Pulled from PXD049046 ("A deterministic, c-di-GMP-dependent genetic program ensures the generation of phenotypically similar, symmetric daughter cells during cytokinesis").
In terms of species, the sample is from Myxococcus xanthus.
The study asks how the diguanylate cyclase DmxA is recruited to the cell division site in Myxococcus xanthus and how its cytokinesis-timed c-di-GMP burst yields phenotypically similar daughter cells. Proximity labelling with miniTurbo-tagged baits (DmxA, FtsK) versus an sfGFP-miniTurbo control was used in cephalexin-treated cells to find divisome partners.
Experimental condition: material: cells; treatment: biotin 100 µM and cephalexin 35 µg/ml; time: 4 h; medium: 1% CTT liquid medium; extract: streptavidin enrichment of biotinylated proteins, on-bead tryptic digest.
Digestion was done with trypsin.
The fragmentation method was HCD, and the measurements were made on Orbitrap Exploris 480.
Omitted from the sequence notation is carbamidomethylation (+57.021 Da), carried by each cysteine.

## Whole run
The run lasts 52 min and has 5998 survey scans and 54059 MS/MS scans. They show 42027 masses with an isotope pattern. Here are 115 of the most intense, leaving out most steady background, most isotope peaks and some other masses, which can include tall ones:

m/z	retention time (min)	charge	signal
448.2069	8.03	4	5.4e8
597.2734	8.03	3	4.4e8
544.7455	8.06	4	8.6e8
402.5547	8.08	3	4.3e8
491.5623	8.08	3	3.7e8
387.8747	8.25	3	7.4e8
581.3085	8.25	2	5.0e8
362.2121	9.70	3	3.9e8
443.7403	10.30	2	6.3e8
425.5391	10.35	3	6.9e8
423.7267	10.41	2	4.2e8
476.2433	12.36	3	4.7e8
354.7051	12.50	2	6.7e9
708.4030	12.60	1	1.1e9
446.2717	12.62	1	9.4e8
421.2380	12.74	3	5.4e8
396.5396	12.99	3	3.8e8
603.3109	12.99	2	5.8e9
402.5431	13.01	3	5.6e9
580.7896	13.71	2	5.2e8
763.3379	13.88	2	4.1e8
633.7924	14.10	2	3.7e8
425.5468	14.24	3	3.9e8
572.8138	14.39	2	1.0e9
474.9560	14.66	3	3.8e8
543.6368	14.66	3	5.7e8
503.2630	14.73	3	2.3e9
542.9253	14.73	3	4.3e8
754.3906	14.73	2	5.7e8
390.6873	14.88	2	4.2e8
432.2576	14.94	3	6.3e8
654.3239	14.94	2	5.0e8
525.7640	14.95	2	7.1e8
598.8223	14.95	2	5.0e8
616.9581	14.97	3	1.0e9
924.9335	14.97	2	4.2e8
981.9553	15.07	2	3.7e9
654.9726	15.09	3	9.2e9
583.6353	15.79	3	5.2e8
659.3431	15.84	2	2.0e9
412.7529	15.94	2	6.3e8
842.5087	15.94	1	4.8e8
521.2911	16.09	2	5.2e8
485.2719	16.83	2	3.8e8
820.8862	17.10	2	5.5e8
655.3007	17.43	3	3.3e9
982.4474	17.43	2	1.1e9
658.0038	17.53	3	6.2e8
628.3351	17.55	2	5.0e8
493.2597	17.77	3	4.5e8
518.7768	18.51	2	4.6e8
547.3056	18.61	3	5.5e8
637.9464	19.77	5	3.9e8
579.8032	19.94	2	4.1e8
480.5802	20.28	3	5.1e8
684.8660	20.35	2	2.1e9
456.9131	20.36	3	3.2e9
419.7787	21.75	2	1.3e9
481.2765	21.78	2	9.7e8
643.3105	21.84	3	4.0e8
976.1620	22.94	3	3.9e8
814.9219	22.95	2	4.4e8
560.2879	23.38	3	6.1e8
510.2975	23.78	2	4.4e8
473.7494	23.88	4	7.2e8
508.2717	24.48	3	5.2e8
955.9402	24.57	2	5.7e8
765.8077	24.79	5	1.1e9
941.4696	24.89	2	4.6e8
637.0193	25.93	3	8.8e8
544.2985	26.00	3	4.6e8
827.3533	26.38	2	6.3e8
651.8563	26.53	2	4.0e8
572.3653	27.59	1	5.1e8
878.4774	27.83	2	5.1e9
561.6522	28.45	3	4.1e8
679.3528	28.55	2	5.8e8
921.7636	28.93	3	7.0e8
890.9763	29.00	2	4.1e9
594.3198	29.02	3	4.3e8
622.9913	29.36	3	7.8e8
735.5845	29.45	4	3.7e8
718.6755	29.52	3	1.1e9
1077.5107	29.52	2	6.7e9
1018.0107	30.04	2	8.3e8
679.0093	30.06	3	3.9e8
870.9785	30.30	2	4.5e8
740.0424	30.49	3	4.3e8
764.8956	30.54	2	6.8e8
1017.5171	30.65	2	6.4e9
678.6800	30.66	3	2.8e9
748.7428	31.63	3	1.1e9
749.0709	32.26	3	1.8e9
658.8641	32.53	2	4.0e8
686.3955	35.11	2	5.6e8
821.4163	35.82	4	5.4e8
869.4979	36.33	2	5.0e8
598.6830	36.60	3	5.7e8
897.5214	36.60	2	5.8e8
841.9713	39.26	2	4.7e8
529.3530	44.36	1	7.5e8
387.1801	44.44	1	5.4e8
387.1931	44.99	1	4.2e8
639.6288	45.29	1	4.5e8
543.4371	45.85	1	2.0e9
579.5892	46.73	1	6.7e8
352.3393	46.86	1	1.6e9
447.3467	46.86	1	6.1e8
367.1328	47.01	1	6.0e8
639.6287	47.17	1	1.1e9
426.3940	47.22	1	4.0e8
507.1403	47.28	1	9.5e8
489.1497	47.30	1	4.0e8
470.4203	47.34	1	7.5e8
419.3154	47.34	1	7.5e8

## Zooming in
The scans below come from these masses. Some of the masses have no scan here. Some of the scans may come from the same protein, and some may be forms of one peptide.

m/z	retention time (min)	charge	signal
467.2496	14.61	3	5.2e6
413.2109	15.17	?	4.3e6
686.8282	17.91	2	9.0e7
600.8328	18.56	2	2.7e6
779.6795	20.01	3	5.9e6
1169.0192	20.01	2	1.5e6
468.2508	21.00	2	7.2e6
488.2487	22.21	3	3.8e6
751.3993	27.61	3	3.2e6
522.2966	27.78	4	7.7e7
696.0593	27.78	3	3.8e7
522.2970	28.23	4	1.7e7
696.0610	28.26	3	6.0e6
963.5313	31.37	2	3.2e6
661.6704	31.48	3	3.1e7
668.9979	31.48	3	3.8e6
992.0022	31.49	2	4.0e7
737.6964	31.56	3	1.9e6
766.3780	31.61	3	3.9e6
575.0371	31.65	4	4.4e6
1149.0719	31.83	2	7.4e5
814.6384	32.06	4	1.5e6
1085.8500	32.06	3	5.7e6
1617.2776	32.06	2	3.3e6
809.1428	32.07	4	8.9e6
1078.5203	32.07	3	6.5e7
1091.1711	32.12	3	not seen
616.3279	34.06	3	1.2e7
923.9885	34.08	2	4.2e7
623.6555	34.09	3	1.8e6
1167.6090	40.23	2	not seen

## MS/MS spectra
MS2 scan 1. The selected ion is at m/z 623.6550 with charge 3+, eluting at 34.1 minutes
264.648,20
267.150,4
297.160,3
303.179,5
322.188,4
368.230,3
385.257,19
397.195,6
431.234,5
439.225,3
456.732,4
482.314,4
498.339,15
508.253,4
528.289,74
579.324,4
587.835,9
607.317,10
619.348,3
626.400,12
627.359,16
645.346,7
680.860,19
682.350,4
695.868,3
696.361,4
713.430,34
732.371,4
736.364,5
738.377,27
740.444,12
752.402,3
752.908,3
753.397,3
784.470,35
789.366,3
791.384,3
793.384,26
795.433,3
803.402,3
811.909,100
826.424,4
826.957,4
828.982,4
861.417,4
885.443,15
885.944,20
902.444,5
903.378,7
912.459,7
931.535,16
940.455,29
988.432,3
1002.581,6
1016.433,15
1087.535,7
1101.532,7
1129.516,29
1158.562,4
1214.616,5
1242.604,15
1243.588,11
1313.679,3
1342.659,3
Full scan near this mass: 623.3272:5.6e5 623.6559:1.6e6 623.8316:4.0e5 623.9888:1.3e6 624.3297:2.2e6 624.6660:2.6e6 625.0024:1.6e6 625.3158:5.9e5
Fragment matches: 303.179: y3 | 431.234: y4 | 528.289: y5 | 264.648: y5++ | 627.359: y6 | 740.444: y7 | 587.835: y11++ | 645.346: y12++ | 680.860: y13++ | 738.377: y14++ | 811.909: y15++ | 885.443: y16++ | 1016.433: b9 | 1129.516: b10 | 1242.604: b11 | 579.324: y11-NH3++ | 803.402: y15-NH3++ | 988.432: a9 | 885.944: y16++ isotope
Proposed sequence: VFFDADGELLIVPQAGR with a sodium ion in place of a proton (+21.982 Da) (unlocalised) - highly likely
Source protein: Homogentisate 1,2-dioxygenase (hmgA, Q1D8L9)

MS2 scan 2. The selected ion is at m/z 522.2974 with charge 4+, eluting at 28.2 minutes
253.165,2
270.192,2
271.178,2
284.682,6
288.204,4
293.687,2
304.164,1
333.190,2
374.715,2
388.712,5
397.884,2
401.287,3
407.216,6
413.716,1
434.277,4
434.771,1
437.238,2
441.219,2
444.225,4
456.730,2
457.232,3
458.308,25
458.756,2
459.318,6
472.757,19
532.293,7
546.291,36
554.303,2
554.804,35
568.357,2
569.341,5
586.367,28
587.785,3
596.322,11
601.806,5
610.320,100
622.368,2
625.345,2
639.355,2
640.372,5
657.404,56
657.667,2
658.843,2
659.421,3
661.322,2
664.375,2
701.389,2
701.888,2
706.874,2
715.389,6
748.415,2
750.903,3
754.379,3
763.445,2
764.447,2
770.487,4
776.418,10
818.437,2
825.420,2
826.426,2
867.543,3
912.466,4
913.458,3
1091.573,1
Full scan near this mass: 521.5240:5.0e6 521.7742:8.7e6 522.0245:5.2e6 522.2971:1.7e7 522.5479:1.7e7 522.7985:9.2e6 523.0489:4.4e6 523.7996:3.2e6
Fragment matches: 288.204: y2 | 401.287: y3 | 458.308: y4 | 586.367: y5 | 293.687: y5++ | 657.404: y6 | 770.487: y7 | 867.543: y8 | 434.277: y8++ | 270.192: b2 | 639.355: b6 | 776.418: b7 | 388.712: b7++ | 437.238: b8++ | 472.757: b9++ | 1091.573: b10 | 546.291: b10++ | 610.320: b11++ | 407.216: b11+++ | 658.843: b12++ | 715.389: b13++ | 750.903: b14++ | 271.178: y2-NH3 | 569.341: y5-NH3 | 640.372: y6-NH3 | 253.165: b2-NH3 | 601.806: b11-NH3++ | 706.874: b13-NH3++ | 444.225: internal PAFQ
Proposed sequence: LRPSANHPAFQPLAQGLLR - almost certain
Source protein: Homogentisate 1,2-dioxygenase (hmgA, Q1D8L9)
Further peaks fit a co-eluting peptide: IGAVHSVVFGGFSAEALHER [z=4] - 304.164: y2 | 441.219: y3 | 554.303: y4 | 625.345: y5 | 664.375: b7 | 754.379: y6 | 763.445: b8 | 825.420: y7

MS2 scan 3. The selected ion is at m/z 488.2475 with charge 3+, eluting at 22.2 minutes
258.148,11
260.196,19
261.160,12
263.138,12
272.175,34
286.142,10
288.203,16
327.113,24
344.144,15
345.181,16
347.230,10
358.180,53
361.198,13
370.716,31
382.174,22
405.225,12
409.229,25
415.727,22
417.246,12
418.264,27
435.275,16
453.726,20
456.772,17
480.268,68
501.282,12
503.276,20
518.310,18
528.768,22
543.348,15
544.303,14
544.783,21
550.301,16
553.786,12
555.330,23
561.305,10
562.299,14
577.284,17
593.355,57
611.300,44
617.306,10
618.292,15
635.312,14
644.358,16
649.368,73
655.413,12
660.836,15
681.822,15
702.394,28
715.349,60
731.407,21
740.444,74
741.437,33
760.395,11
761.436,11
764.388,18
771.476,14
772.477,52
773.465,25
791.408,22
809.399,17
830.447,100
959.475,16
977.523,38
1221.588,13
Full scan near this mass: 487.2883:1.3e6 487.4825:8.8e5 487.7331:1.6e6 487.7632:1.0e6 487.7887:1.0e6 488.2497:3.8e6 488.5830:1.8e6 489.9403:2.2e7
Fragment matches: 260.196: y2 | 418.264: y4 | 555.330: y5 | 702.394: y6 | 830.447: y8 | 415.727: y8++ | 977.523: y9 | 553.786: y10++ | 1221.588: y11 | 611.300: y11++ | 660.836: y12++ | 544.783: y10-H2O++ | 286.142: internal AVD | 344.144: internal VDE
Proposed sequence: AAVDEFGAFHGTLK - almost certain
Source protein: Alpha-2-macroglobulin (MXAN_0585, Q1DES0)

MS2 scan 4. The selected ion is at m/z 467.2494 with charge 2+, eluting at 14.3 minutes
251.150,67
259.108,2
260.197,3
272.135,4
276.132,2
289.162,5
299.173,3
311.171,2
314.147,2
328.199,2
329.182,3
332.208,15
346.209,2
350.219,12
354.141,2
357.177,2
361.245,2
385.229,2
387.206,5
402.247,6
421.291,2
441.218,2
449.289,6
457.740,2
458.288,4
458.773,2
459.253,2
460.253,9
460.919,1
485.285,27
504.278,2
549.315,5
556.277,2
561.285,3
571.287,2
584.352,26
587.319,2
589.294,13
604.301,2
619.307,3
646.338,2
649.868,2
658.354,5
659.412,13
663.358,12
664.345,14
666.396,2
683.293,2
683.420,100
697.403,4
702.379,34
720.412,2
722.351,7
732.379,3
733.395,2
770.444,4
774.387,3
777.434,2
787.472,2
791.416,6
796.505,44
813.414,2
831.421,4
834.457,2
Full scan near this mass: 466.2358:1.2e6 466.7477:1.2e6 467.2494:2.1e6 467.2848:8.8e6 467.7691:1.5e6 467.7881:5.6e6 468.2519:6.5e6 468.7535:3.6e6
Fragment matches: 289.162: y2 | 402.247: y3 | 549.315: y4 | 663.358: y5 | 791.416: y6 | 272.135: y2-NH3 | 646.338: y5-NH3 | 774.387: y6-NH3
Proposed sequence: AAQNFLNR - highly likely
Source protein: LysM domain protein (MXAN_0563, Q1DEU1)
Further peaks fit a co-eluting peptide: HLVVPVNR [z=2] - 251.150: b2 | 350.219: b3 | 449.289: b4 | 485.285: y4 | 584.352: y5 | 683.420: y6 | 796.505: y7

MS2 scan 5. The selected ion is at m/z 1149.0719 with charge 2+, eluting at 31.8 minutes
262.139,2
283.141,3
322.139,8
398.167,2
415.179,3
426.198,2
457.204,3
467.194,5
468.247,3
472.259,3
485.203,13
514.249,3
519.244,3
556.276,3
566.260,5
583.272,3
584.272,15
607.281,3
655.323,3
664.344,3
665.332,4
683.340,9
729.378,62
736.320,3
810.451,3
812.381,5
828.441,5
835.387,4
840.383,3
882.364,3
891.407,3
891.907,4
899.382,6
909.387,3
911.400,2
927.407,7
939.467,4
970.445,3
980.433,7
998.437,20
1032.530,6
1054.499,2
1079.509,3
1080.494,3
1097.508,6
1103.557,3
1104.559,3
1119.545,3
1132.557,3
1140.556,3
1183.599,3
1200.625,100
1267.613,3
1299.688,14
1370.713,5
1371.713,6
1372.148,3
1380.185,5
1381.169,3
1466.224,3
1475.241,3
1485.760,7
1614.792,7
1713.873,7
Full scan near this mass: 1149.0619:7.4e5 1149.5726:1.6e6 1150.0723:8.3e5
Fragment matches: 262.139: y2 | 519.244: y4 | 729.378: y6 | 828.441: y7 | 1032.530: y9 | 1103.557: y10 | 1200.625: y11 | 1299.688: y12 | 1370.713: y13 | 1485.760: y14 | 1614.792: y15 | 1713.873: y16 | 322.139: b3 | 485.203: b4 | 584.272: b5 | 683.340: b6 | 812.381: b7 | 927.407: b8 | 998.437: b9 | 1097.508: b10 | 1183.599: y11-NH3 | 467.194: b4-H2O | 566.260: b5-H2O | 665.332: b6-H2O | 909.387: b8-H2O | 980.433: b9-H2O | 1079.509: b10-H2O | 457.204: a4 | 556.276: a5 | 970.445: a9 | 1140.556: precursor-NH3++ | 415.179: internal VEDA | 468.247: internal PLQE | 583.272: internal PLQED | 1104.559: y10 isotope | 1371.713: y13 isotope
Proposed sequence: SAYYVVEDAVPAGFVPLQEDK - almost certain
Source protein: Alpha-2-macroglobulin (MXAN_0585, Q1DES0)

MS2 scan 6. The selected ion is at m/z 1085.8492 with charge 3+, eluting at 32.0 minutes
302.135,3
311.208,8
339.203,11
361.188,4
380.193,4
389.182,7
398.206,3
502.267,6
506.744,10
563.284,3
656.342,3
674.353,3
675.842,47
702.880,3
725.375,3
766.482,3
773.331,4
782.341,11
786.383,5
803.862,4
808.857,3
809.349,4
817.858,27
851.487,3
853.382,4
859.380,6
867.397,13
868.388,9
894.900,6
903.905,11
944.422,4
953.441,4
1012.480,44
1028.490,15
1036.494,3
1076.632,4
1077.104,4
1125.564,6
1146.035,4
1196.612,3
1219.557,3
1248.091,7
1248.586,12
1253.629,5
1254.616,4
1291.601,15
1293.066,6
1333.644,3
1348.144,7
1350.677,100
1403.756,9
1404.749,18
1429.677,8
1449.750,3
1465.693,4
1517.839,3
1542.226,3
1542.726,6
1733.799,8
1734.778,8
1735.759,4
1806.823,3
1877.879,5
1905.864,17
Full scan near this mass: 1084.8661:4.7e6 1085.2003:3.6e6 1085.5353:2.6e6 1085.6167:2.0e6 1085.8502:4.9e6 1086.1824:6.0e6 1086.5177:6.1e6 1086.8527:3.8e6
Fragment matches: 786.383: y7 | 1012.480: y9 | 506.744: y9++ | 1125.564: y10 | 563.284: y10++ | 1196.612: y11 | 1253.629: y12 | 1350.677: y13 | 675.842: y13++ | 1449.750: y14 | 725.375: y14++ | 1146.035: y22++ | 1219.557: y23++ | 1248.091: y24++ | 1291.601: y25++ | 1348.144: y26++ | 1429.677: y27++ | 1542.226: y30++ | 1028.490: y30+++ | 398.206: b5 | 674.353: b7 | 1735.759: b17 | 1806.823: b18 | 1905.864: b19 | 1333.644: y13-NH3 | 380.193: b5-H2O | 656.342: b7-H2O | 1877.879: a19 | 302.135: internal ATE | 339.203: internal PGAL | 389.182: internal PGAY | 502.267: internal PGAYL | 1248.586: y24++ isotope | 1542.726: y30++ isotope
Proposed sequence: TAPGAYLSGFGNEFATEAVPGALPEGQNSPQR, carrying a sodium ion in place of a proton (+21.982 Da) at an undetermined site - about even
Source protein: Homogentisate 1,2-dioxygenase (hmgA, Q1D8L9), if the peptide is right

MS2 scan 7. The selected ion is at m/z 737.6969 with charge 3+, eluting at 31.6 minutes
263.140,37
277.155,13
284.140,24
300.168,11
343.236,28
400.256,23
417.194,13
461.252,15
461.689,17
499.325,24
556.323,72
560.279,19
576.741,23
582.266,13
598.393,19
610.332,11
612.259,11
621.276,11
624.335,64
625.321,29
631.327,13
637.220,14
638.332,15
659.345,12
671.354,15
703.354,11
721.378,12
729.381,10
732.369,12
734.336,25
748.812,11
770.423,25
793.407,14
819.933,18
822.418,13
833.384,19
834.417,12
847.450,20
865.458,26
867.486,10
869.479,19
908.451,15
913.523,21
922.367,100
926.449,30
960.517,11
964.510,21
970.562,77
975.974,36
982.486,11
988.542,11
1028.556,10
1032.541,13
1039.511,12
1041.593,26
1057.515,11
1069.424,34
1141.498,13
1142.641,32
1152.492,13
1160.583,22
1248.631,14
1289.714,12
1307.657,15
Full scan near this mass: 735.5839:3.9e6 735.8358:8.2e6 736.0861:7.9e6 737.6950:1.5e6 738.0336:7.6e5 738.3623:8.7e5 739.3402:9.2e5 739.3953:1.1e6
Fragment matches: 343.236: y3 | 499.325: y5 | 598.393: y6 | 913.523: y9 | 970.562: y10 | 1041.593: y11 | 1142.641: y12 | 1289.714: y13 | 637.220: b6 | 922.367: b8 | 461.689: b8++ | 1069.424: b9 | 621.276: b11++ | 729.381: y14-H2O++ | 1152.492: b10-H2O | 576.741: b10-H2O++ | 612.259: b11-H2O++ | 748.812: b14-H2O++
Proposed sequence: HGPDDDVWFTAGSEVVGVVPK - highly likely
Source protein: a variant or close relative of non-specific serine/threonine protein kinase (BHS09_24180, A0AAE6G2X0)

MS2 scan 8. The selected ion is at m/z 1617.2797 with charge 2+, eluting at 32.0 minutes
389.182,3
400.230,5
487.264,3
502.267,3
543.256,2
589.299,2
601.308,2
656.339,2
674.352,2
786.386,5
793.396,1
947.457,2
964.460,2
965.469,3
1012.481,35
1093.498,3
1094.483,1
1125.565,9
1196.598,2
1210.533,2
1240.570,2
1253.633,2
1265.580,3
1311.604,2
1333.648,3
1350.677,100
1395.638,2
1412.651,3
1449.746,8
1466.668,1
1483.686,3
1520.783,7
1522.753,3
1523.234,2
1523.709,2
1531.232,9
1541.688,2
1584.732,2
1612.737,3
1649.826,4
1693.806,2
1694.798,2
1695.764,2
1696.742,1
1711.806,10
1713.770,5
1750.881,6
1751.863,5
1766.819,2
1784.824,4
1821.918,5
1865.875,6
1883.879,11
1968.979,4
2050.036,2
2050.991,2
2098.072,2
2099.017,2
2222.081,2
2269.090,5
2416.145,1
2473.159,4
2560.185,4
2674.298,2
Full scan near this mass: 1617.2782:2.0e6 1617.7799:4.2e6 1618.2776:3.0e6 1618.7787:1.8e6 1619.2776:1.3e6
Fragment matches: 400.230: y3 | 487.264: y4 | 601.308: y5 | 786.386: y7 | 1012.481: y9 | 1125.565: y10 | 1196.598: y11 | 1253.633: y12 | 1350.677: y13 | 1449.746: y14 | 1520.783: y15 | 1649.826: y16 | 1750.881: y17 | 1821.918: y18 | 1968.979: y19 | 2269.090: y22 | 2416.145: y23 | 2473.159: y24 | 2560.185: y25 | 1531.232: y30++ | 674.352: b7 | 965.469: b10 | 1265.580: b13 | 1412.651: b14 | 1483.686: b15 | 1584.732: b16 | 1713.770: b17 | 1784.824: b18 | 1883.879: b19 | 2222.081: b23 | 1333.648: y13-NH3 | 543.256: b6-H2O | 656.339: b7-H2O | 947.457: b10-H2O | 1466.668: b15-NH3 | 1695.764: b17-H2O | 1696.742: b17-NH3 | 1766.819: b18-H2O | 1865.875: b19-H2O | 389.182: internal PGAY | 502.267: internal PGAYL | 589.299: internal PGAYLS
Proposed sequence: TAPGAYLSGFGNEFATEAVPGALPEGQNSPQR - almost certain
Source protein: Homogentisate 1,2-dioxygenase (hmgA, Q1D8L9)

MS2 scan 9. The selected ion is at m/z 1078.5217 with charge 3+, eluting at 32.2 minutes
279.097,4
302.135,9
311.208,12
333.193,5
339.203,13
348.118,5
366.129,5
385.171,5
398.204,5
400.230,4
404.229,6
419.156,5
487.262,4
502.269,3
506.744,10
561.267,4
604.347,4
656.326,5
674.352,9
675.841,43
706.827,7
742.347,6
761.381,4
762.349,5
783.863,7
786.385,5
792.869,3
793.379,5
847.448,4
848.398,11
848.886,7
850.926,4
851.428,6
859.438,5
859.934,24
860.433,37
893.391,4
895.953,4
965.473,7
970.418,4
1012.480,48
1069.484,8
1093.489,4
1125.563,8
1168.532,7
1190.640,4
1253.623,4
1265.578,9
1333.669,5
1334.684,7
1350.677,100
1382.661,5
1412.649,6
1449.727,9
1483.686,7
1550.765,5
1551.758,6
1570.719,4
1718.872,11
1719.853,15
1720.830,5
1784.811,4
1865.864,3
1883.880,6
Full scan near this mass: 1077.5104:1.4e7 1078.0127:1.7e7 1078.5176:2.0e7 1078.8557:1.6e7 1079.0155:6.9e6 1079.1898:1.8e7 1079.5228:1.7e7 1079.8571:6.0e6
The same neutral mass as scan 8, in a different charge state and at about the same time. The peaks in common include that scan's b19, y3, y4, y7, y9, y10, y12 and y13.
Fragment matches: 400.230: y3 | 487.262: y4 | 786.385: y7 | 1012.480: y9 | 506.744: y9++ | 1125.563: y10 | 1253.623: y12 | 1350.677: y13 | 675.841: y13++ | 398.204: b5 | 561.267: b6 | 674.352: b7 | 761.381: b8 | 965.473: b10 | 1265.578: b13 | 1412.649: b14 | 1483.686: b15 | 1784.811: b18 | 1883.880: b19 | 1865.864: b19-H2O | 302.135: internal ATE | 339.203: internal PGAL | 502.269: internal PGAYL
Proposed sequence: TAPGAYLSGFGNEFATEAVPGALPEGQNSPQR - almost certain
Source protein: Homogentisate 1,2-dioxygenase (hmgA, Q1D8L9)
Further peaks fit a co-eluting peptide: YDSAPATDGSGTALGWTVAWK [z=2] - 279.097: b2 | 333.193: y2 | 366.129: b3 | 404.229: y3 | 604.347: y5 | 847.448: y7

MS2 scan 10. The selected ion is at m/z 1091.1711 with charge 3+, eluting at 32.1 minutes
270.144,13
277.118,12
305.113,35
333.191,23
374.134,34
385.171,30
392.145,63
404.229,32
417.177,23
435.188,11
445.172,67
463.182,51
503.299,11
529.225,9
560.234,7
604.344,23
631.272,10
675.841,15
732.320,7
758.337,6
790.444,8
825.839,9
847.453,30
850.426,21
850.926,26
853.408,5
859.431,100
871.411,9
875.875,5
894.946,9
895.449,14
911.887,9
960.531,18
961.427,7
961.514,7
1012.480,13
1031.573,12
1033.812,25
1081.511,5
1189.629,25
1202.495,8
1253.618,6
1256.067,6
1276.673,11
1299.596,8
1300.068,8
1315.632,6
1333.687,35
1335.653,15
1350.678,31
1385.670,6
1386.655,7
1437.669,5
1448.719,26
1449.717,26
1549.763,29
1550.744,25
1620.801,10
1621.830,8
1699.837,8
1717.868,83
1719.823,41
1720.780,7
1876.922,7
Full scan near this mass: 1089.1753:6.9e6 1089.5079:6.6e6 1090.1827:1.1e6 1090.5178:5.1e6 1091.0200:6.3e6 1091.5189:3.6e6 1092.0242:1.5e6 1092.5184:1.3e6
Fragment matches: 1012.480: y9 | 1253.618: y12 | 1350.678: y13 | 675.841: y13++ | 1256.067: y24++ | 1299.596: y25++ | 1437.669: y27++ | 1033.812: y30+++ | 270.144: b3
Proposed sequence: TAPGAYLSGFGNEFATEAVPGALPEGQNSPQR, carrying a calcium ion in place of two protons (+37.947 Da) at an undetermined site - about even
Source protein: Homogentisate 1,2-dioxygenase (hmgA, Q1D8L9), if the peptide is right

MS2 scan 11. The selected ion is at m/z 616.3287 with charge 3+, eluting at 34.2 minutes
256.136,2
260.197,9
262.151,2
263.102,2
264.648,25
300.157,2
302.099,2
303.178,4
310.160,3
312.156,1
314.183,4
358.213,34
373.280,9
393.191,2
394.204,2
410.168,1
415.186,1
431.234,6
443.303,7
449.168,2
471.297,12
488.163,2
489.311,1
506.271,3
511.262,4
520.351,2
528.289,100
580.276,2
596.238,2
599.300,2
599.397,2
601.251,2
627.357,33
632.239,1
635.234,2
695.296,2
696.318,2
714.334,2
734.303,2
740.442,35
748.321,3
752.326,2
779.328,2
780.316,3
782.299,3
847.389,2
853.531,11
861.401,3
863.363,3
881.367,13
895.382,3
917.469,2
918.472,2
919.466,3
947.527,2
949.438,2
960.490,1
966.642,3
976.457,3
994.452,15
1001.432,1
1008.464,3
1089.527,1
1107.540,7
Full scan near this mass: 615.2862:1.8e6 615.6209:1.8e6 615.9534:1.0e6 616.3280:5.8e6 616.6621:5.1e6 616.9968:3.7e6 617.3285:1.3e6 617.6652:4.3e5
Relative to scan 1, this peptide measures about 21.98 Da lighter. Shared peaks include that scan's y3, y4, y5, y5++, y6 and y7. Moved by the same mass: scan 1's b9 to 994.452, b10 to 1107.540.
Fragment matches: 303.178: y3 | 431.234: y4 | 528.289: y5 | 264.648: y5++ | 627.357: y6 | 314.183: y6++ | 740.442: y7 | 853.531: y8 | 580.276: b5 | 752.326: b7 | 881.367: b8 | 994.452: b9 | 1107.540: b10 | 511.262: y5-NH3 | 256.136: y5-NH3++ | 863.363: b8-H2O | 1089.527: b10-H2O | 263.102: internal FD | 300.157: internal GEL | 302.099: internal DAD | 410.168: internal FFD | 449.168: internal FDAD
Proposed sequence: VFFDADGELLIVPQAGR - almost certain
Source protein: Homogentisate 1,2-dioxygenase (hmgA, Q1D8L9)

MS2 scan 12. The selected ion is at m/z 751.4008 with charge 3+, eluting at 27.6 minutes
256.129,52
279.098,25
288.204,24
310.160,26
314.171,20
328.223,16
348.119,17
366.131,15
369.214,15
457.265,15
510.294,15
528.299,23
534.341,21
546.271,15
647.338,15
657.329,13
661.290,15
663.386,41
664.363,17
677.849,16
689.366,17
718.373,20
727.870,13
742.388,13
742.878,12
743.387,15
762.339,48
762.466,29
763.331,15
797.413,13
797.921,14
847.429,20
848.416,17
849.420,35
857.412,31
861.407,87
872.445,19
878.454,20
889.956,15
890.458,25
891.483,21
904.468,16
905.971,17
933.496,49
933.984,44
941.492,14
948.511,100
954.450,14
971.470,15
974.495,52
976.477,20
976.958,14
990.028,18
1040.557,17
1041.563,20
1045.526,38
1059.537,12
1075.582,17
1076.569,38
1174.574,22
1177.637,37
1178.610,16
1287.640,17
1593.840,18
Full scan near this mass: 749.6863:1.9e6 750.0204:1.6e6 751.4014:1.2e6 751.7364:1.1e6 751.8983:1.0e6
Fragment matches: 288.204: y2 | 534.341: y4 | 663.386: y5 | 891.483: y7 | 948.511: y8 | 1076.569: y9 | 1177.637: y10 | 1593.840: y14 | 797.413: y14++ | 933.496: y17++ | 990.028: y18++ | 1040.557: y19++ | 1075.582: b11 | 1059.537: y9-NH3 | 256.129: b3-H2O | 369.214: b4-H2O | 1287.640: b13-NH3 | 974.495: b19-NH3++ | 797.921: y14++ isotope
Proposed sequence: ATTLSGKPYGVTQGEVEFVLR - almost certain
Source protein: Alpha-2-macroglobulin (MXAN_0585, Q1DES0)

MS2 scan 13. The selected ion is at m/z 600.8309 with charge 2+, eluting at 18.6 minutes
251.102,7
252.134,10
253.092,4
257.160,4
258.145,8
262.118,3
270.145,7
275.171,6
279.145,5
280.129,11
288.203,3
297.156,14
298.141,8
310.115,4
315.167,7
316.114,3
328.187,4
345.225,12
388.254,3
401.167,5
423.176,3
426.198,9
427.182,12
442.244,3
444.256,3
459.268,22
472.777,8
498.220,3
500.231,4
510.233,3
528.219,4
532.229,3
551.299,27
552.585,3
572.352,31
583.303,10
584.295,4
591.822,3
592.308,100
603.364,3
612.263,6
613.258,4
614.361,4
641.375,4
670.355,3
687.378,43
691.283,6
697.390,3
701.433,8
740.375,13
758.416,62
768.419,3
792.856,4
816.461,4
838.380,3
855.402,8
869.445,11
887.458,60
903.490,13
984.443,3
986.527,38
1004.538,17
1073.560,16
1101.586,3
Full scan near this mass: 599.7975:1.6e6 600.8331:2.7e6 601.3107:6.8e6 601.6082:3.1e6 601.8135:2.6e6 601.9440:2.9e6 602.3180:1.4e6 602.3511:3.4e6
Fragment matches: 701.433: y7 | 816.461: y8 | 903.490: y9 | 1004.538: y10 | 1101.586: y11 | 551.299: y11++ | 500.231: b5 | 986.527: y10-H2O | 591.822: precursor-H2O++
Proposed sequence: VPTSDVGSVLAR - highly likely
Source protein: Alpha-2-macroglobulin (MXAN_0585, Q1DES0)

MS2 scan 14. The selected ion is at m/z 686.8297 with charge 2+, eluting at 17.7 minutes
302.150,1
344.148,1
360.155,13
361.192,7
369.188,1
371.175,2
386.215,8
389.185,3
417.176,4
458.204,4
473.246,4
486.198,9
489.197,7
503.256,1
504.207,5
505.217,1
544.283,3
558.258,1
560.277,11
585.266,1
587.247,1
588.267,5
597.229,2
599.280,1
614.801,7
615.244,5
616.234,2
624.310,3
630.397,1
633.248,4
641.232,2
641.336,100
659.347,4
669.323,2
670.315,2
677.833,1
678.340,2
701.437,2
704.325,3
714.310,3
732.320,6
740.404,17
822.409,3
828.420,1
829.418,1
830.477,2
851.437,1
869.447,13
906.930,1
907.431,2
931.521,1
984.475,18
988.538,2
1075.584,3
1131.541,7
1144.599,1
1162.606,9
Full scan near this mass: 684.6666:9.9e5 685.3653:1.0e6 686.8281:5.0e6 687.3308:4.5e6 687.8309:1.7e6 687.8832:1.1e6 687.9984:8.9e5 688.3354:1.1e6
Fragment matches: 386.215: y3 | 473.246: y4 | 544.283: y5 | 641.336: y6 | 740.404: y7 | 869.447: y8 | 984.475: y9 | 1131.541: y10 | 614.801: y11++ | 389.185: b4 | 504.207: b5 | 633.248: b6 | 732.320: b7 | 369.188: y3-NH3 | 624.310: y6-NH3 | 851.437: y8-H2O | 371.175: b4-H2O | 486.198: b5-H2O | 615.244: b6-H2O | 714.310: b7-H2O | 704.325: a7 | 302.150: internal GPF | 360.155: internal PFD | 417.176: internal GPFD | 489.197: internal PFDE | 588.267: internal PFDEV
Proposed sequence: SGPFDEVPASPNR - almost certain
Source protein: Homogentisate 1,2-dioxygenase (hmgA, Q1D8L9)

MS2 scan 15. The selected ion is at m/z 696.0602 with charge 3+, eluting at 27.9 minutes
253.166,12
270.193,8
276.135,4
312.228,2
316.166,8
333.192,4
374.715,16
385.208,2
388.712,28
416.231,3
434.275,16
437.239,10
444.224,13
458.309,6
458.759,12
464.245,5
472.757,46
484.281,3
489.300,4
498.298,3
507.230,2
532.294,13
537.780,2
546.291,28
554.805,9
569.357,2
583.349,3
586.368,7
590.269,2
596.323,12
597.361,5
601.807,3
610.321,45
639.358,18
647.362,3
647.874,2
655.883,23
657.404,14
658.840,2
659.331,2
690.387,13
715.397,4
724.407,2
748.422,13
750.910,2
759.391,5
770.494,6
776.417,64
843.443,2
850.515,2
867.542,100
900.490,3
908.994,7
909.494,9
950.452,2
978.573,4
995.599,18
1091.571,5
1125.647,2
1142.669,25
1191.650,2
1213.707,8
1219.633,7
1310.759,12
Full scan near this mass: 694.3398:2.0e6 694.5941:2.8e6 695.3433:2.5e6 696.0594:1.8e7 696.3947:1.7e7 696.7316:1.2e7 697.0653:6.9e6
Same neutral mass as scan 2, at another charge and at about the same time. Recurring here: that scan's b11++, b14++, y4, y5, y6, y7, y8 and y8++.
Fragment matches: 458.309: y4 | 586.368: y5 | 657.404: y6 | 770.494: y7 | 867.542: y8 | 434.275: y8++ | 995.599: y9 | 1142.669: y10 | 1213.707: y11 | 1310.759: y12 | 655.883: y12++ | 724.407: y13++ | 908.994: y17++ | 270.193: b2 | 639.358: b6 | 776.417: b7 | 388.712: b7++ | 437.239: b8++ | 472.757: b9++ | 1091.571: b10 | 546.291: b10++ | 1219.633: b11 | 610.321: b11++ | 750.910: b14++ | 843.443: b16++ | 850.515: y8-NH3 | 978.573: y9-NH3 | 1125.647: y10-NH3 | 900.490: y17-NH3++ | 253.166: b2-NH3 | 759.391: b7-NH3 | 464.245: b9-NH3++ | 537.780: b10-NH3++ | 601.807: b11-NH3++ | 748.422: a7 | 690.387: precursor-NH3+++ | 276.135: internal FQ | 316.166: internal PAF | 444.224: internal PAFQ | 507.230: internal PSANH | 909.494: y17++ isotope
Proposed sequence: LRPSANHPAFQPLAQGLLR - almost certain
Source protein: Homogentisate 1,2-dioxygenase (hmgA, Q1D8L9)

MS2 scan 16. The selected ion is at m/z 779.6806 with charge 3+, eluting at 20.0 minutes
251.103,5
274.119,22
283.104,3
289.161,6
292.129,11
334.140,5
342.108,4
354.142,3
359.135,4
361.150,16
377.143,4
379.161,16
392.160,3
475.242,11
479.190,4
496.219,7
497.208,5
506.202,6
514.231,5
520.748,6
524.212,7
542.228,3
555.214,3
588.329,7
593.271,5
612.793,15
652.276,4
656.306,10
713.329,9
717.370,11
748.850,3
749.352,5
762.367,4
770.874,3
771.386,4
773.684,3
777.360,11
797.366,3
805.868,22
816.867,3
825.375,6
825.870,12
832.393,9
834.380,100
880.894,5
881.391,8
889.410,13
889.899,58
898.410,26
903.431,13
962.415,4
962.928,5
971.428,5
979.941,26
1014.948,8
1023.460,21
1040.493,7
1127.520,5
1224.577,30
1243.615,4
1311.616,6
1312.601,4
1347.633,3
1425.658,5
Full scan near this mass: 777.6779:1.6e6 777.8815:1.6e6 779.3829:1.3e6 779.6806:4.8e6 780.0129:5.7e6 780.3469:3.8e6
Fragment matches: 289.161: y2 | 475.242: y3 | 588.329: y4 | 717.370: y5 | 832.393: y6 | 903.431: y7 | 1040.493: y8 | 520.748: y8++ | 1127.520: y9 | 1224.577: y10 | 612.793: y10++ | 1311.616: y11 | 656.306: y11++ | 1425.658: y12 | 713.329: y12++ | 748.850: y13++ | 777.360: y14++ | 805.868: y15++ | 834.380: y16++ | 898.410: y17++ | 979.941: y18++ | 1023.460: y19++ | 292.129: b3 | 379.161: b4 | 542.228: b5 | 797.366: y15-NH3++ | 825.375: y16-H2O++ | 825.870: y16-NH3++ | 889.410: y17-H2O++ | 889.899: y17-NH3++ | 971.428: y18-NH3++ | 1014.948: y19-NH3++ | 274.119: b3-H2O | 361.150: b4-H2O | 524.212: b5-H2O | 652.276: b6-H2O | 514.231: a5 | 773.684: precursor-H2O+++ | 251.103: internal SY | 749.352: y13++ isotope
Proposed sequence: GSFSYQGGGANSPSHADEIWNR - almost certain
Source protein: LysM domain protein (MXAN_0563, Q1DEU1)

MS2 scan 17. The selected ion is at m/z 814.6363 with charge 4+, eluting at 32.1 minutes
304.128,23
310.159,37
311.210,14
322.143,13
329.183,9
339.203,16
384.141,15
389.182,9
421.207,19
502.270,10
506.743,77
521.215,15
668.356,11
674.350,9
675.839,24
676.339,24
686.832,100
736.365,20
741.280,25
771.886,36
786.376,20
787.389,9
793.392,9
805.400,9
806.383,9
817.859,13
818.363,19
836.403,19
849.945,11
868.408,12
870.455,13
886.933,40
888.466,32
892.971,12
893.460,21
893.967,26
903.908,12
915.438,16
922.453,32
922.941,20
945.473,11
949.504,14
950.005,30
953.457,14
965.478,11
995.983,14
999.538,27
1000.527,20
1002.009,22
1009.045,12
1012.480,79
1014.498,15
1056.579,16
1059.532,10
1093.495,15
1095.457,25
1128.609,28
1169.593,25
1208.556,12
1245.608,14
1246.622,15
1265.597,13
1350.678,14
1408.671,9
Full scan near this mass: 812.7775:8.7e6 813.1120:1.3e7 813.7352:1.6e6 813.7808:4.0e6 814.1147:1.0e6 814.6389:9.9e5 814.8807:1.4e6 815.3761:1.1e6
Fragment matches: no ion series assigned
Proposed sequence: unidentified

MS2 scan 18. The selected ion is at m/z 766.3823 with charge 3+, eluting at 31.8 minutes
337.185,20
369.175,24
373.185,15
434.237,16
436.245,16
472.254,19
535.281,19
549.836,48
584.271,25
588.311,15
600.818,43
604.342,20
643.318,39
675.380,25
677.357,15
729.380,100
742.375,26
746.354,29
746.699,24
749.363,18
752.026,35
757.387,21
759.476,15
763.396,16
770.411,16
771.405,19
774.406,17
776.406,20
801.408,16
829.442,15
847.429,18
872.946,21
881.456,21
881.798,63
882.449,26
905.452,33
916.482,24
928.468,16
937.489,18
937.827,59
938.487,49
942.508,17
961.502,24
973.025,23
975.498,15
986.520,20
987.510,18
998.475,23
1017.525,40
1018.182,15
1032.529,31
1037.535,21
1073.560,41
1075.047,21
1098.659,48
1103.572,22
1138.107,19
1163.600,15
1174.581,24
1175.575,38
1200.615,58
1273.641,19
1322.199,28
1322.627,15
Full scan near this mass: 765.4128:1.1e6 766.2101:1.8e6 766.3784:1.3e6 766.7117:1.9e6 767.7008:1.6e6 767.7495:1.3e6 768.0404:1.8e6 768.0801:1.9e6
Same neutral mass as scan 5, at another charge and at about the same time. Shared peaks include scan 5's b5, y6, y9, y10 and y11.
Fragment matches: 729.380: y6 | 975.498: y8 | 1032.529: y9 | 1103.572: y10 | 1200.615: y11 | 600.818: y11++ | 584.271: b5 | 1322.627: b13 | 677.357: y13-NH3++
Proposed sequence: SAYYVVEDAVPAGFVPLQEDK - highly likely
Source protein: Alpha-2-macroglobulin (MXAN_0585, Q1DES0)

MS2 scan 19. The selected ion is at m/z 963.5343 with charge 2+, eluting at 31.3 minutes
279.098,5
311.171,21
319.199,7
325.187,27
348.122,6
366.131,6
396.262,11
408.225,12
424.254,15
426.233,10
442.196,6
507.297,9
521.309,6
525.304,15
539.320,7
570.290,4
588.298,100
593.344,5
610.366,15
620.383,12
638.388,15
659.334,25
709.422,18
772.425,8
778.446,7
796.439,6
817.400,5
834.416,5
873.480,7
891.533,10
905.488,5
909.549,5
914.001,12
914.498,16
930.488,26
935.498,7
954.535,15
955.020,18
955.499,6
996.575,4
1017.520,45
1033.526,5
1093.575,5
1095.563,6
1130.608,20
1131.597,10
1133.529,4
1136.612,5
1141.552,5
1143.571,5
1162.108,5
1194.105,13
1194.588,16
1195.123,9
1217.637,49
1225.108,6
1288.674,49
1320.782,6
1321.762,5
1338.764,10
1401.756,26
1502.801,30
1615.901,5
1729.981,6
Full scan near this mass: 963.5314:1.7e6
Fragment matches: 319.199: y3 | 588.298: y6 | 659.334: y7 | 772.425: y8 | 873.480: y9 | 930.488: y10 | 1017.520: y11 | 1130.608: y12 | 1217.637: y13 | 1288.674: y14 | 1401.756: y15 | 1502.801: y16 | 1615.901: y17 | 914.001: y19++ | 311.171: b3 | 424.254: b4 | 525.304: b5 | 638.388: b6 | 709.422: b7 | 909.549: b9 | 996.575: b10 | 1338.764: b14 | 570.290: y6-H2O | 905.488: y19-NH3++ | 507.297: b5-H2O | 620.383: b6-H2O | 778.446: b8-H2O | 891.533: b9-H2O | 396.262: a4 | 954.535: precursor-H2O++ | 955.020: precursor-NH3++ | 325.187: internal PNL | 426.233: internal PNLT | 442.196: internal PGDTA | 539.320: internal PNLTL | 914.498: y19++ isotope
Proposed sequence: VPNLTLASLSGTLAPGDTAK - almost certain
Source protein: Alpha-2-macroglobulin (MXAN_0585, Q1DES0)

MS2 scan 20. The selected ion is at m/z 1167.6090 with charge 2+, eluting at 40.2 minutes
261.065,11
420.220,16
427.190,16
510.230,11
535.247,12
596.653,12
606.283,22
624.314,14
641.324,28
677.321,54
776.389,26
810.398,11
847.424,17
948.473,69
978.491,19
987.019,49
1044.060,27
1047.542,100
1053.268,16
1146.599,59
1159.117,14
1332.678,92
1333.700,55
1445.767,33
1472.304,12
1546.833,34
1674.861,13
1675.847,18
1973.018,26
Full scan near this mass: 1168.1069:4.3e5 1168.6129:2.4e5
Fragment matches: 420.220: y4 | 535.247: y5 | 606.283: y6 | 677.321: y7 | 776.389: y8 | 847.424: y9 | 948.473: y10 | 1047.542: y11 | 1146.599: y12 | 1332.678: y13 | 1445.767: y14 | 1546.833: y15 | 1674.861: y16 | 1973.018: y19 | 987.019: y19++ | 978.491: y19-NH3++ | 427.190: internal PSNQ | 641.324: internal PSNQTL
Proposed sequence: FTLPSNQTLWVVTAVAADTSGR - almost certain
Source protein: Alpha-2-macroglobulin (MXAN_0585, Q1DES0)

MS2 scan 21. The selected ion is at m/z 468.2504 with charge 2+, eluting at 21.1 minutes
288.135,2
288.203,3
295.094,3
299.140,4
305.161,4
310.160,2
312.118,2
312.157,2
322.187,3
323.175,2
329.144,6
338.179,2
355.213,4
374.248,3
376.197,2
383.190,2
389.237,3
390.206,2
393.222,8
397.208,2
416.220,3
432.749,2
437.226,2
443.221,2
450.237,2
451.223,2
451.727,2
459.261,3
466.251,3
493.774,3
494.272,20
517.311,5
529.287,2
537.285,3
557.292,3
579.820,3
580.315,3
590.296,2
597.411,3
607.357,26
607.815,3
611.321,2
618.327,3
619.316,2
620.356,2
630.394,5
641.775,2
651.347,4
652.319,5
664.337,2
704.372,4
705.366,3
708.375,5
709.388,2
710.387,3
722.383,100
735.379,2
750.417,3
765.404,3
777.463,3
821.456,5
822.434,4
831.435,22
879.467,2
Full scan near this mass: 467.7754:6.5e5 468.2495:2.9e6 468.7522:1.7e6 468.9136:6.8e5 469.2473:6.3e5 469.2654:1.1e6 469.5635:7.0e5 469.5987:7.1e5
Fragment matches: 322.187: y2 | 393.222: y3 | 494.272: y4 | 607.357: y5 | 722.383: y6 | 821.456: y7 | 329.144: b3 | 305.161: y2-NH3 | 376.197: y3-NH3 | 704.372: y6-H2O | 312.118: b3-NH3
Proposed sequence: NVDLTAFR - almost certain
Source protein: LysM domain protein (MXAN_0563, Q1DEU1)

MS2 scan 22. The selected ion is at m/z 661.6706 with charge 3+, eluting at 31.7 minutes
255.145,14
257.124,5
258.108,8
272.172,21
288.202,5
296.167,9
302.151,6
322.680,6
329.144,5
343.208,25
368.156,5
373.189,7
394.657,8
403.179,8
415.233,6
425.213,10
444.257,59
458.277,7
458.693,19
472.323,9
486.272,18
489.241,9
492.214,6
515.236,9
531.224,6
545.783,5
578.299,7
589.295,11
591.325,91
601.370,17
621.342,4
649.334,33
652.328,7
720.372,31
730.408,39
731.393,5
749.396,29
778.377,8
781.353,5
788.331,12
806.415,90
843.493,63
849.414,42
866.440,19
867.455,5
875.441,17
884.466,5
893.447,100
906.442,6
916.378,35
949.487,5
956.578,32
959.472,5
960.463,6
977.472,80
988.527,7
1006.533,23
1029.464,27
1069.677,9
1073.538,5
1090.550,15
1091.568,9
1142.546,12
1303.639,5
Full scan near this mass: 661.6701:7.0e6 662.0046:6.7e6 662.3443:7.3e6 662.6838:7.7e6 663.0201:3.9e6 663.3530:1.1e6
Fragment matches: 272.172: y2 | 343.208: y3 | 444.257: y4 | 591.325: y5 | 296.167: y5++ | 749.396: y7 | 806.415: y8 | 893.447: y9 | 1006.533: y10 | 373.189: b4 | 486.272: b5 | 649.334: b6 | 720.372: b7 | 849.414: b8 | 977.472: b9 | 1090.550: b10 | 255.145: y2-NH3 | 322.680: y6-H2O++ | 875.441: y9-H2O | 988.527: y10-H2O | 1073.538: b10-NH3 | 1303.639: b13-H2O | 458.277: a5 | 621.342: a6 | 258.108: internal EQ | 302.151: internal PFG | 329.144: internal AEQ | 415.233: internal PFGL | 578.299: internal PFGLY
Proposed sequence: APFGLYAEQLSGSAFTAPR - almost certain
Source protein: Homogentisate 1,2-dioxygenase (hmgA, Q1D8L9)
Further peaks fit a co-eluting peptide: THEYEQQLIIEEAILR [z=3] - 288.202: y2 | 368.156: b3 | 472.323: y4 | 531.224: b4 | 601.370: y5 | 730.408: y6 | 843.493: y7 | 916.378: b7 | 956.578: y8 | 1029.464: b8 | 1142.546: b9

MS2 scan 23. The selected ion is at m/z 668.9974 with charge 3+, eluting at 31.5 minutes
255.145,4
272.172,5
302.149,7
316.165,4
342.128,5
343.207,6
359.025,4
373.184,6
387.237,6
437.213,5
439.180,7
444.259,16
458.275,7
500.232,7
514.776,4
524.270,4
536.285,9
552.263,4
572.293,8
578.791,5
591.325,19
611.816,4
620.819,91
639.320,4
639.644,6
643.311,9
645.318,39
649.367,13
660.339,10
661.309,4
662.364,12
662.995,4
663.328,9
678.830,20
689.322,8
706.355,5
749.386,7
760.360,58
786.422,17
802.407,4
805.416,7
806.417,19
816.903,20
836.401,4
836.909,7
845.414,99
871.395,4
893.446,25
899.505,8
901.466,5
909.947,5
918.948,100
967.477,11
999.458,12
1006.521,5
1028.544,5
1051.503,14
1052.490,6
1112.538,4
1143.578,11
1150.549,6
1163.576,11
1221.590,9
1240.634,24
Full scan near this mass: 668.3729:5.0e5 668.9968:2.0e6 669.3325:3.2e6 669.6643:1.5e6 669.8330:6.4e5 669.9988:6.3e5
Relative to scan 22, this peptide measures about 21.98 Da heavier. Shared peaks include scan 22's b4, y2, y3, y4, y5, y7, y8 and y9. Shifted by that mass: that scan's b8 to 871.395, b9 to 999.458, b10 to 1112.538.
Fragment matches: 272.172: y2 | 343.207: y3 | 444.259: y4 | 591.325: y5 | 662.364: y6 | 749.386: y7 | 806.417: y8 | 893.446: y9 | 643.311: y12++ | 678.830: y13++ | 760.360: y14++ | 816.903: y15++ | 845.414: y16++ | 918.948: y17++ | 967.477: y18++ | 645.318: y18+++ | 316.165: b3 | 373.184: b4 | 871.395: b8 | 999.458: b9 | 1112.538: b10 | 255.145: y2-NH3 | 836.401: y16-H2O++ | 909.947: y17-H2O++ | 662.995: precursor-H2O+++ | 663.328: precursor-NH3+++ | 302.149: internal PFG | 836.909: y16-H2O++ isotope
Proposed sequence: APFGLYAEQLSGSAFTAPR and a sodium ion in place of a proton (+21.982 Da), position not fixed by the fragments - highly likely
Source protein: Homogentisate 1,2-dioxygenase (hmgA, Q1D8L9)

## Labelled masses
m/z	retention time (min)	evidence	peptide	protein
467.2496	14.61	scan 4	AAQNFLNR	LysM domain protein (Q1DEU1)
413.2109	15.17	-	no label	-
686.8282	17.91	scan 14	SGPFDEVPASPNR	hmgA
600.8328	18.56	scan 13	VPTSDVGSVLAR	Alpha-2-macroglobulin (Q1DES0)
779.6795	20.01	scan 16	GSFSYQGGGANSPSHADEIWNR	LysM domain protein (Q1DEU1)
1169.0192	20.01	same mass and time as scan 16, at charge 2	GSFSYQGGGANSPSHADEIWNR	LysM domain protein (Q1DEU1)
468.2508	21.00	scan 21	NVDLTAFR	LysM domain protein (Q1DEU1)
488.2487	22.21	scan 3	AAVDEFGAFHGTLK	Alpha-2-macroglobulin (Q1DES0)
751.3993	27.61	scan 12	ATTLSGKPYGVTQGEVEFVLR	Alpha-2-macroglobulin (Q1DES0)
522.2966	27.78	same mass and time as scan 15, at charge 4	LRPSANHPAFQPLAQGLLR	hmgA
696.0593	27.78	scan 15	LRPSANHPAFQPLAQGLLR	hmgA
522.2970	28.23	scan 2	LRPSANHPAFQPLAQGLLR	hmgA
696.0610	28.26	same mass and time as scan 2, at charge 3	LRPSANHPAFQPLAQGLLR	hmgA
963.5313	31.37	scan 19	VPNLTLASLSGTLAPGDTAK	Alpha-2-macroglobulin (Q1DES0)
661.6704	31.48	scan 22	APFGLYAEQLSGSAFTAPR	hmgA
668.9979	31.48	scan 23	APFGLYAEQLSGSAFTAPR + a sodium ion in place of a proton (+21.982 Da) (site open)	hmgA
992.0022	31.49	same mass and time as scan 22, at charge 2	APFGLYAEQLSGSAFTAPR	hmgA
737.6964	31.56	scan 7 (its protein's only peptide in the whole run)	HGPDDDVWFTAGSEVVGVVPK	a variant or close relative of non-specific serine/threonine protein kinase (A0AAE6G2X0) (rests on one peptide)
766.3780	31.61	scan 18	SAYYVVEDAVPAGFVPLQEDK	Alpha-2-macroglobulin (Q1DES0)
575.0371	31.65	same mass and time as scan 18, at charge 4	SAYYVVEDAVPAGFVPLQEDK	Alpha-2-macroglobulin (Q1DES0)
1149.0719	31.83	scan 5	SAYYVVEDAVPAGFVPLQEDK	Alpha-2-macroglobulin (Q1DES0)
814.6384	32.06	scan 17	no label	-
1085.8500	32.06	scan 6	TAPGAYLSGFGNEFATEAVPGALPEGQNSPQR, carrying a sodium ion in place of a proton (+21.982 Da) at an undetermined site (only a guess)	hmgA, if the peptide is right
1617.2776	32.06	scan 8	TAPGAYLSGFGNEFATEAVPGALPEGQNSPQR	hmgA
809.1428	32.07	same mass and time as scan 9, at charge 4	TAPGAYLSGFGNEFATEAVPGALPEGQNSPQR	hmgA
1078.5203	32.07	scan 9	TAPGAYLSGFGNEFATEAVPGALPEGQNSPQR	hmgA
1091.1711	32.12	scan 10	TAPGAYLSGFGNEFATEAVPGALPEGQNSPQR with a calcium ion in place of two protons (+37.947 Da) (unlocalised) (only a guess)	hmgA, if the peptide is right
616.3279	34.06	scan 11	VFFDADGELLIVPQAGR	hmgA
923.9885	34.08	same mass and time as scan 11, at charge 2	VFFDADGELLIVPQAGR	hmgA
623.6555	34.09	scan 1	VFFDADGELLIVPQAGR and a sodium ion in place of a proton (+21.982 Da), position not fixed by the fragments	hmgA
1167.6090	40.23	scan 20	FTLPSNQTLWVVTAVAADTSGR	Alpha-2-macroglobulin (Q1DES0)

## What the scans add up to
- Scans 1, 2, 8, 9, 11, 14, 15, 22 and 23: 5 peptides of Homogentisate 1,2-dioxygenase (hmgA, Q1D8L9). These scans cover residues 9-59, 70-101 and 150-166 of its 437 residues. Scans 6 and 10 may belong here too.
- Scans 3, 5, 12, 13, 18, 19 and 20: 6 peptides of Alpha-2-macroglobulin (MXAN_0585, Q1DES0). These scans cover residues 353-366, 578-598, 624-635, 665-684, 900-921 and 1461-1481 of its 1572 residues.
- Scans 4, 16 and 21: 3 peptides of LysM domain protein (MXAN_0563, Q1DEU1). These scans cover residues 111-118, 161-182 and 221-228 of its 539 residues.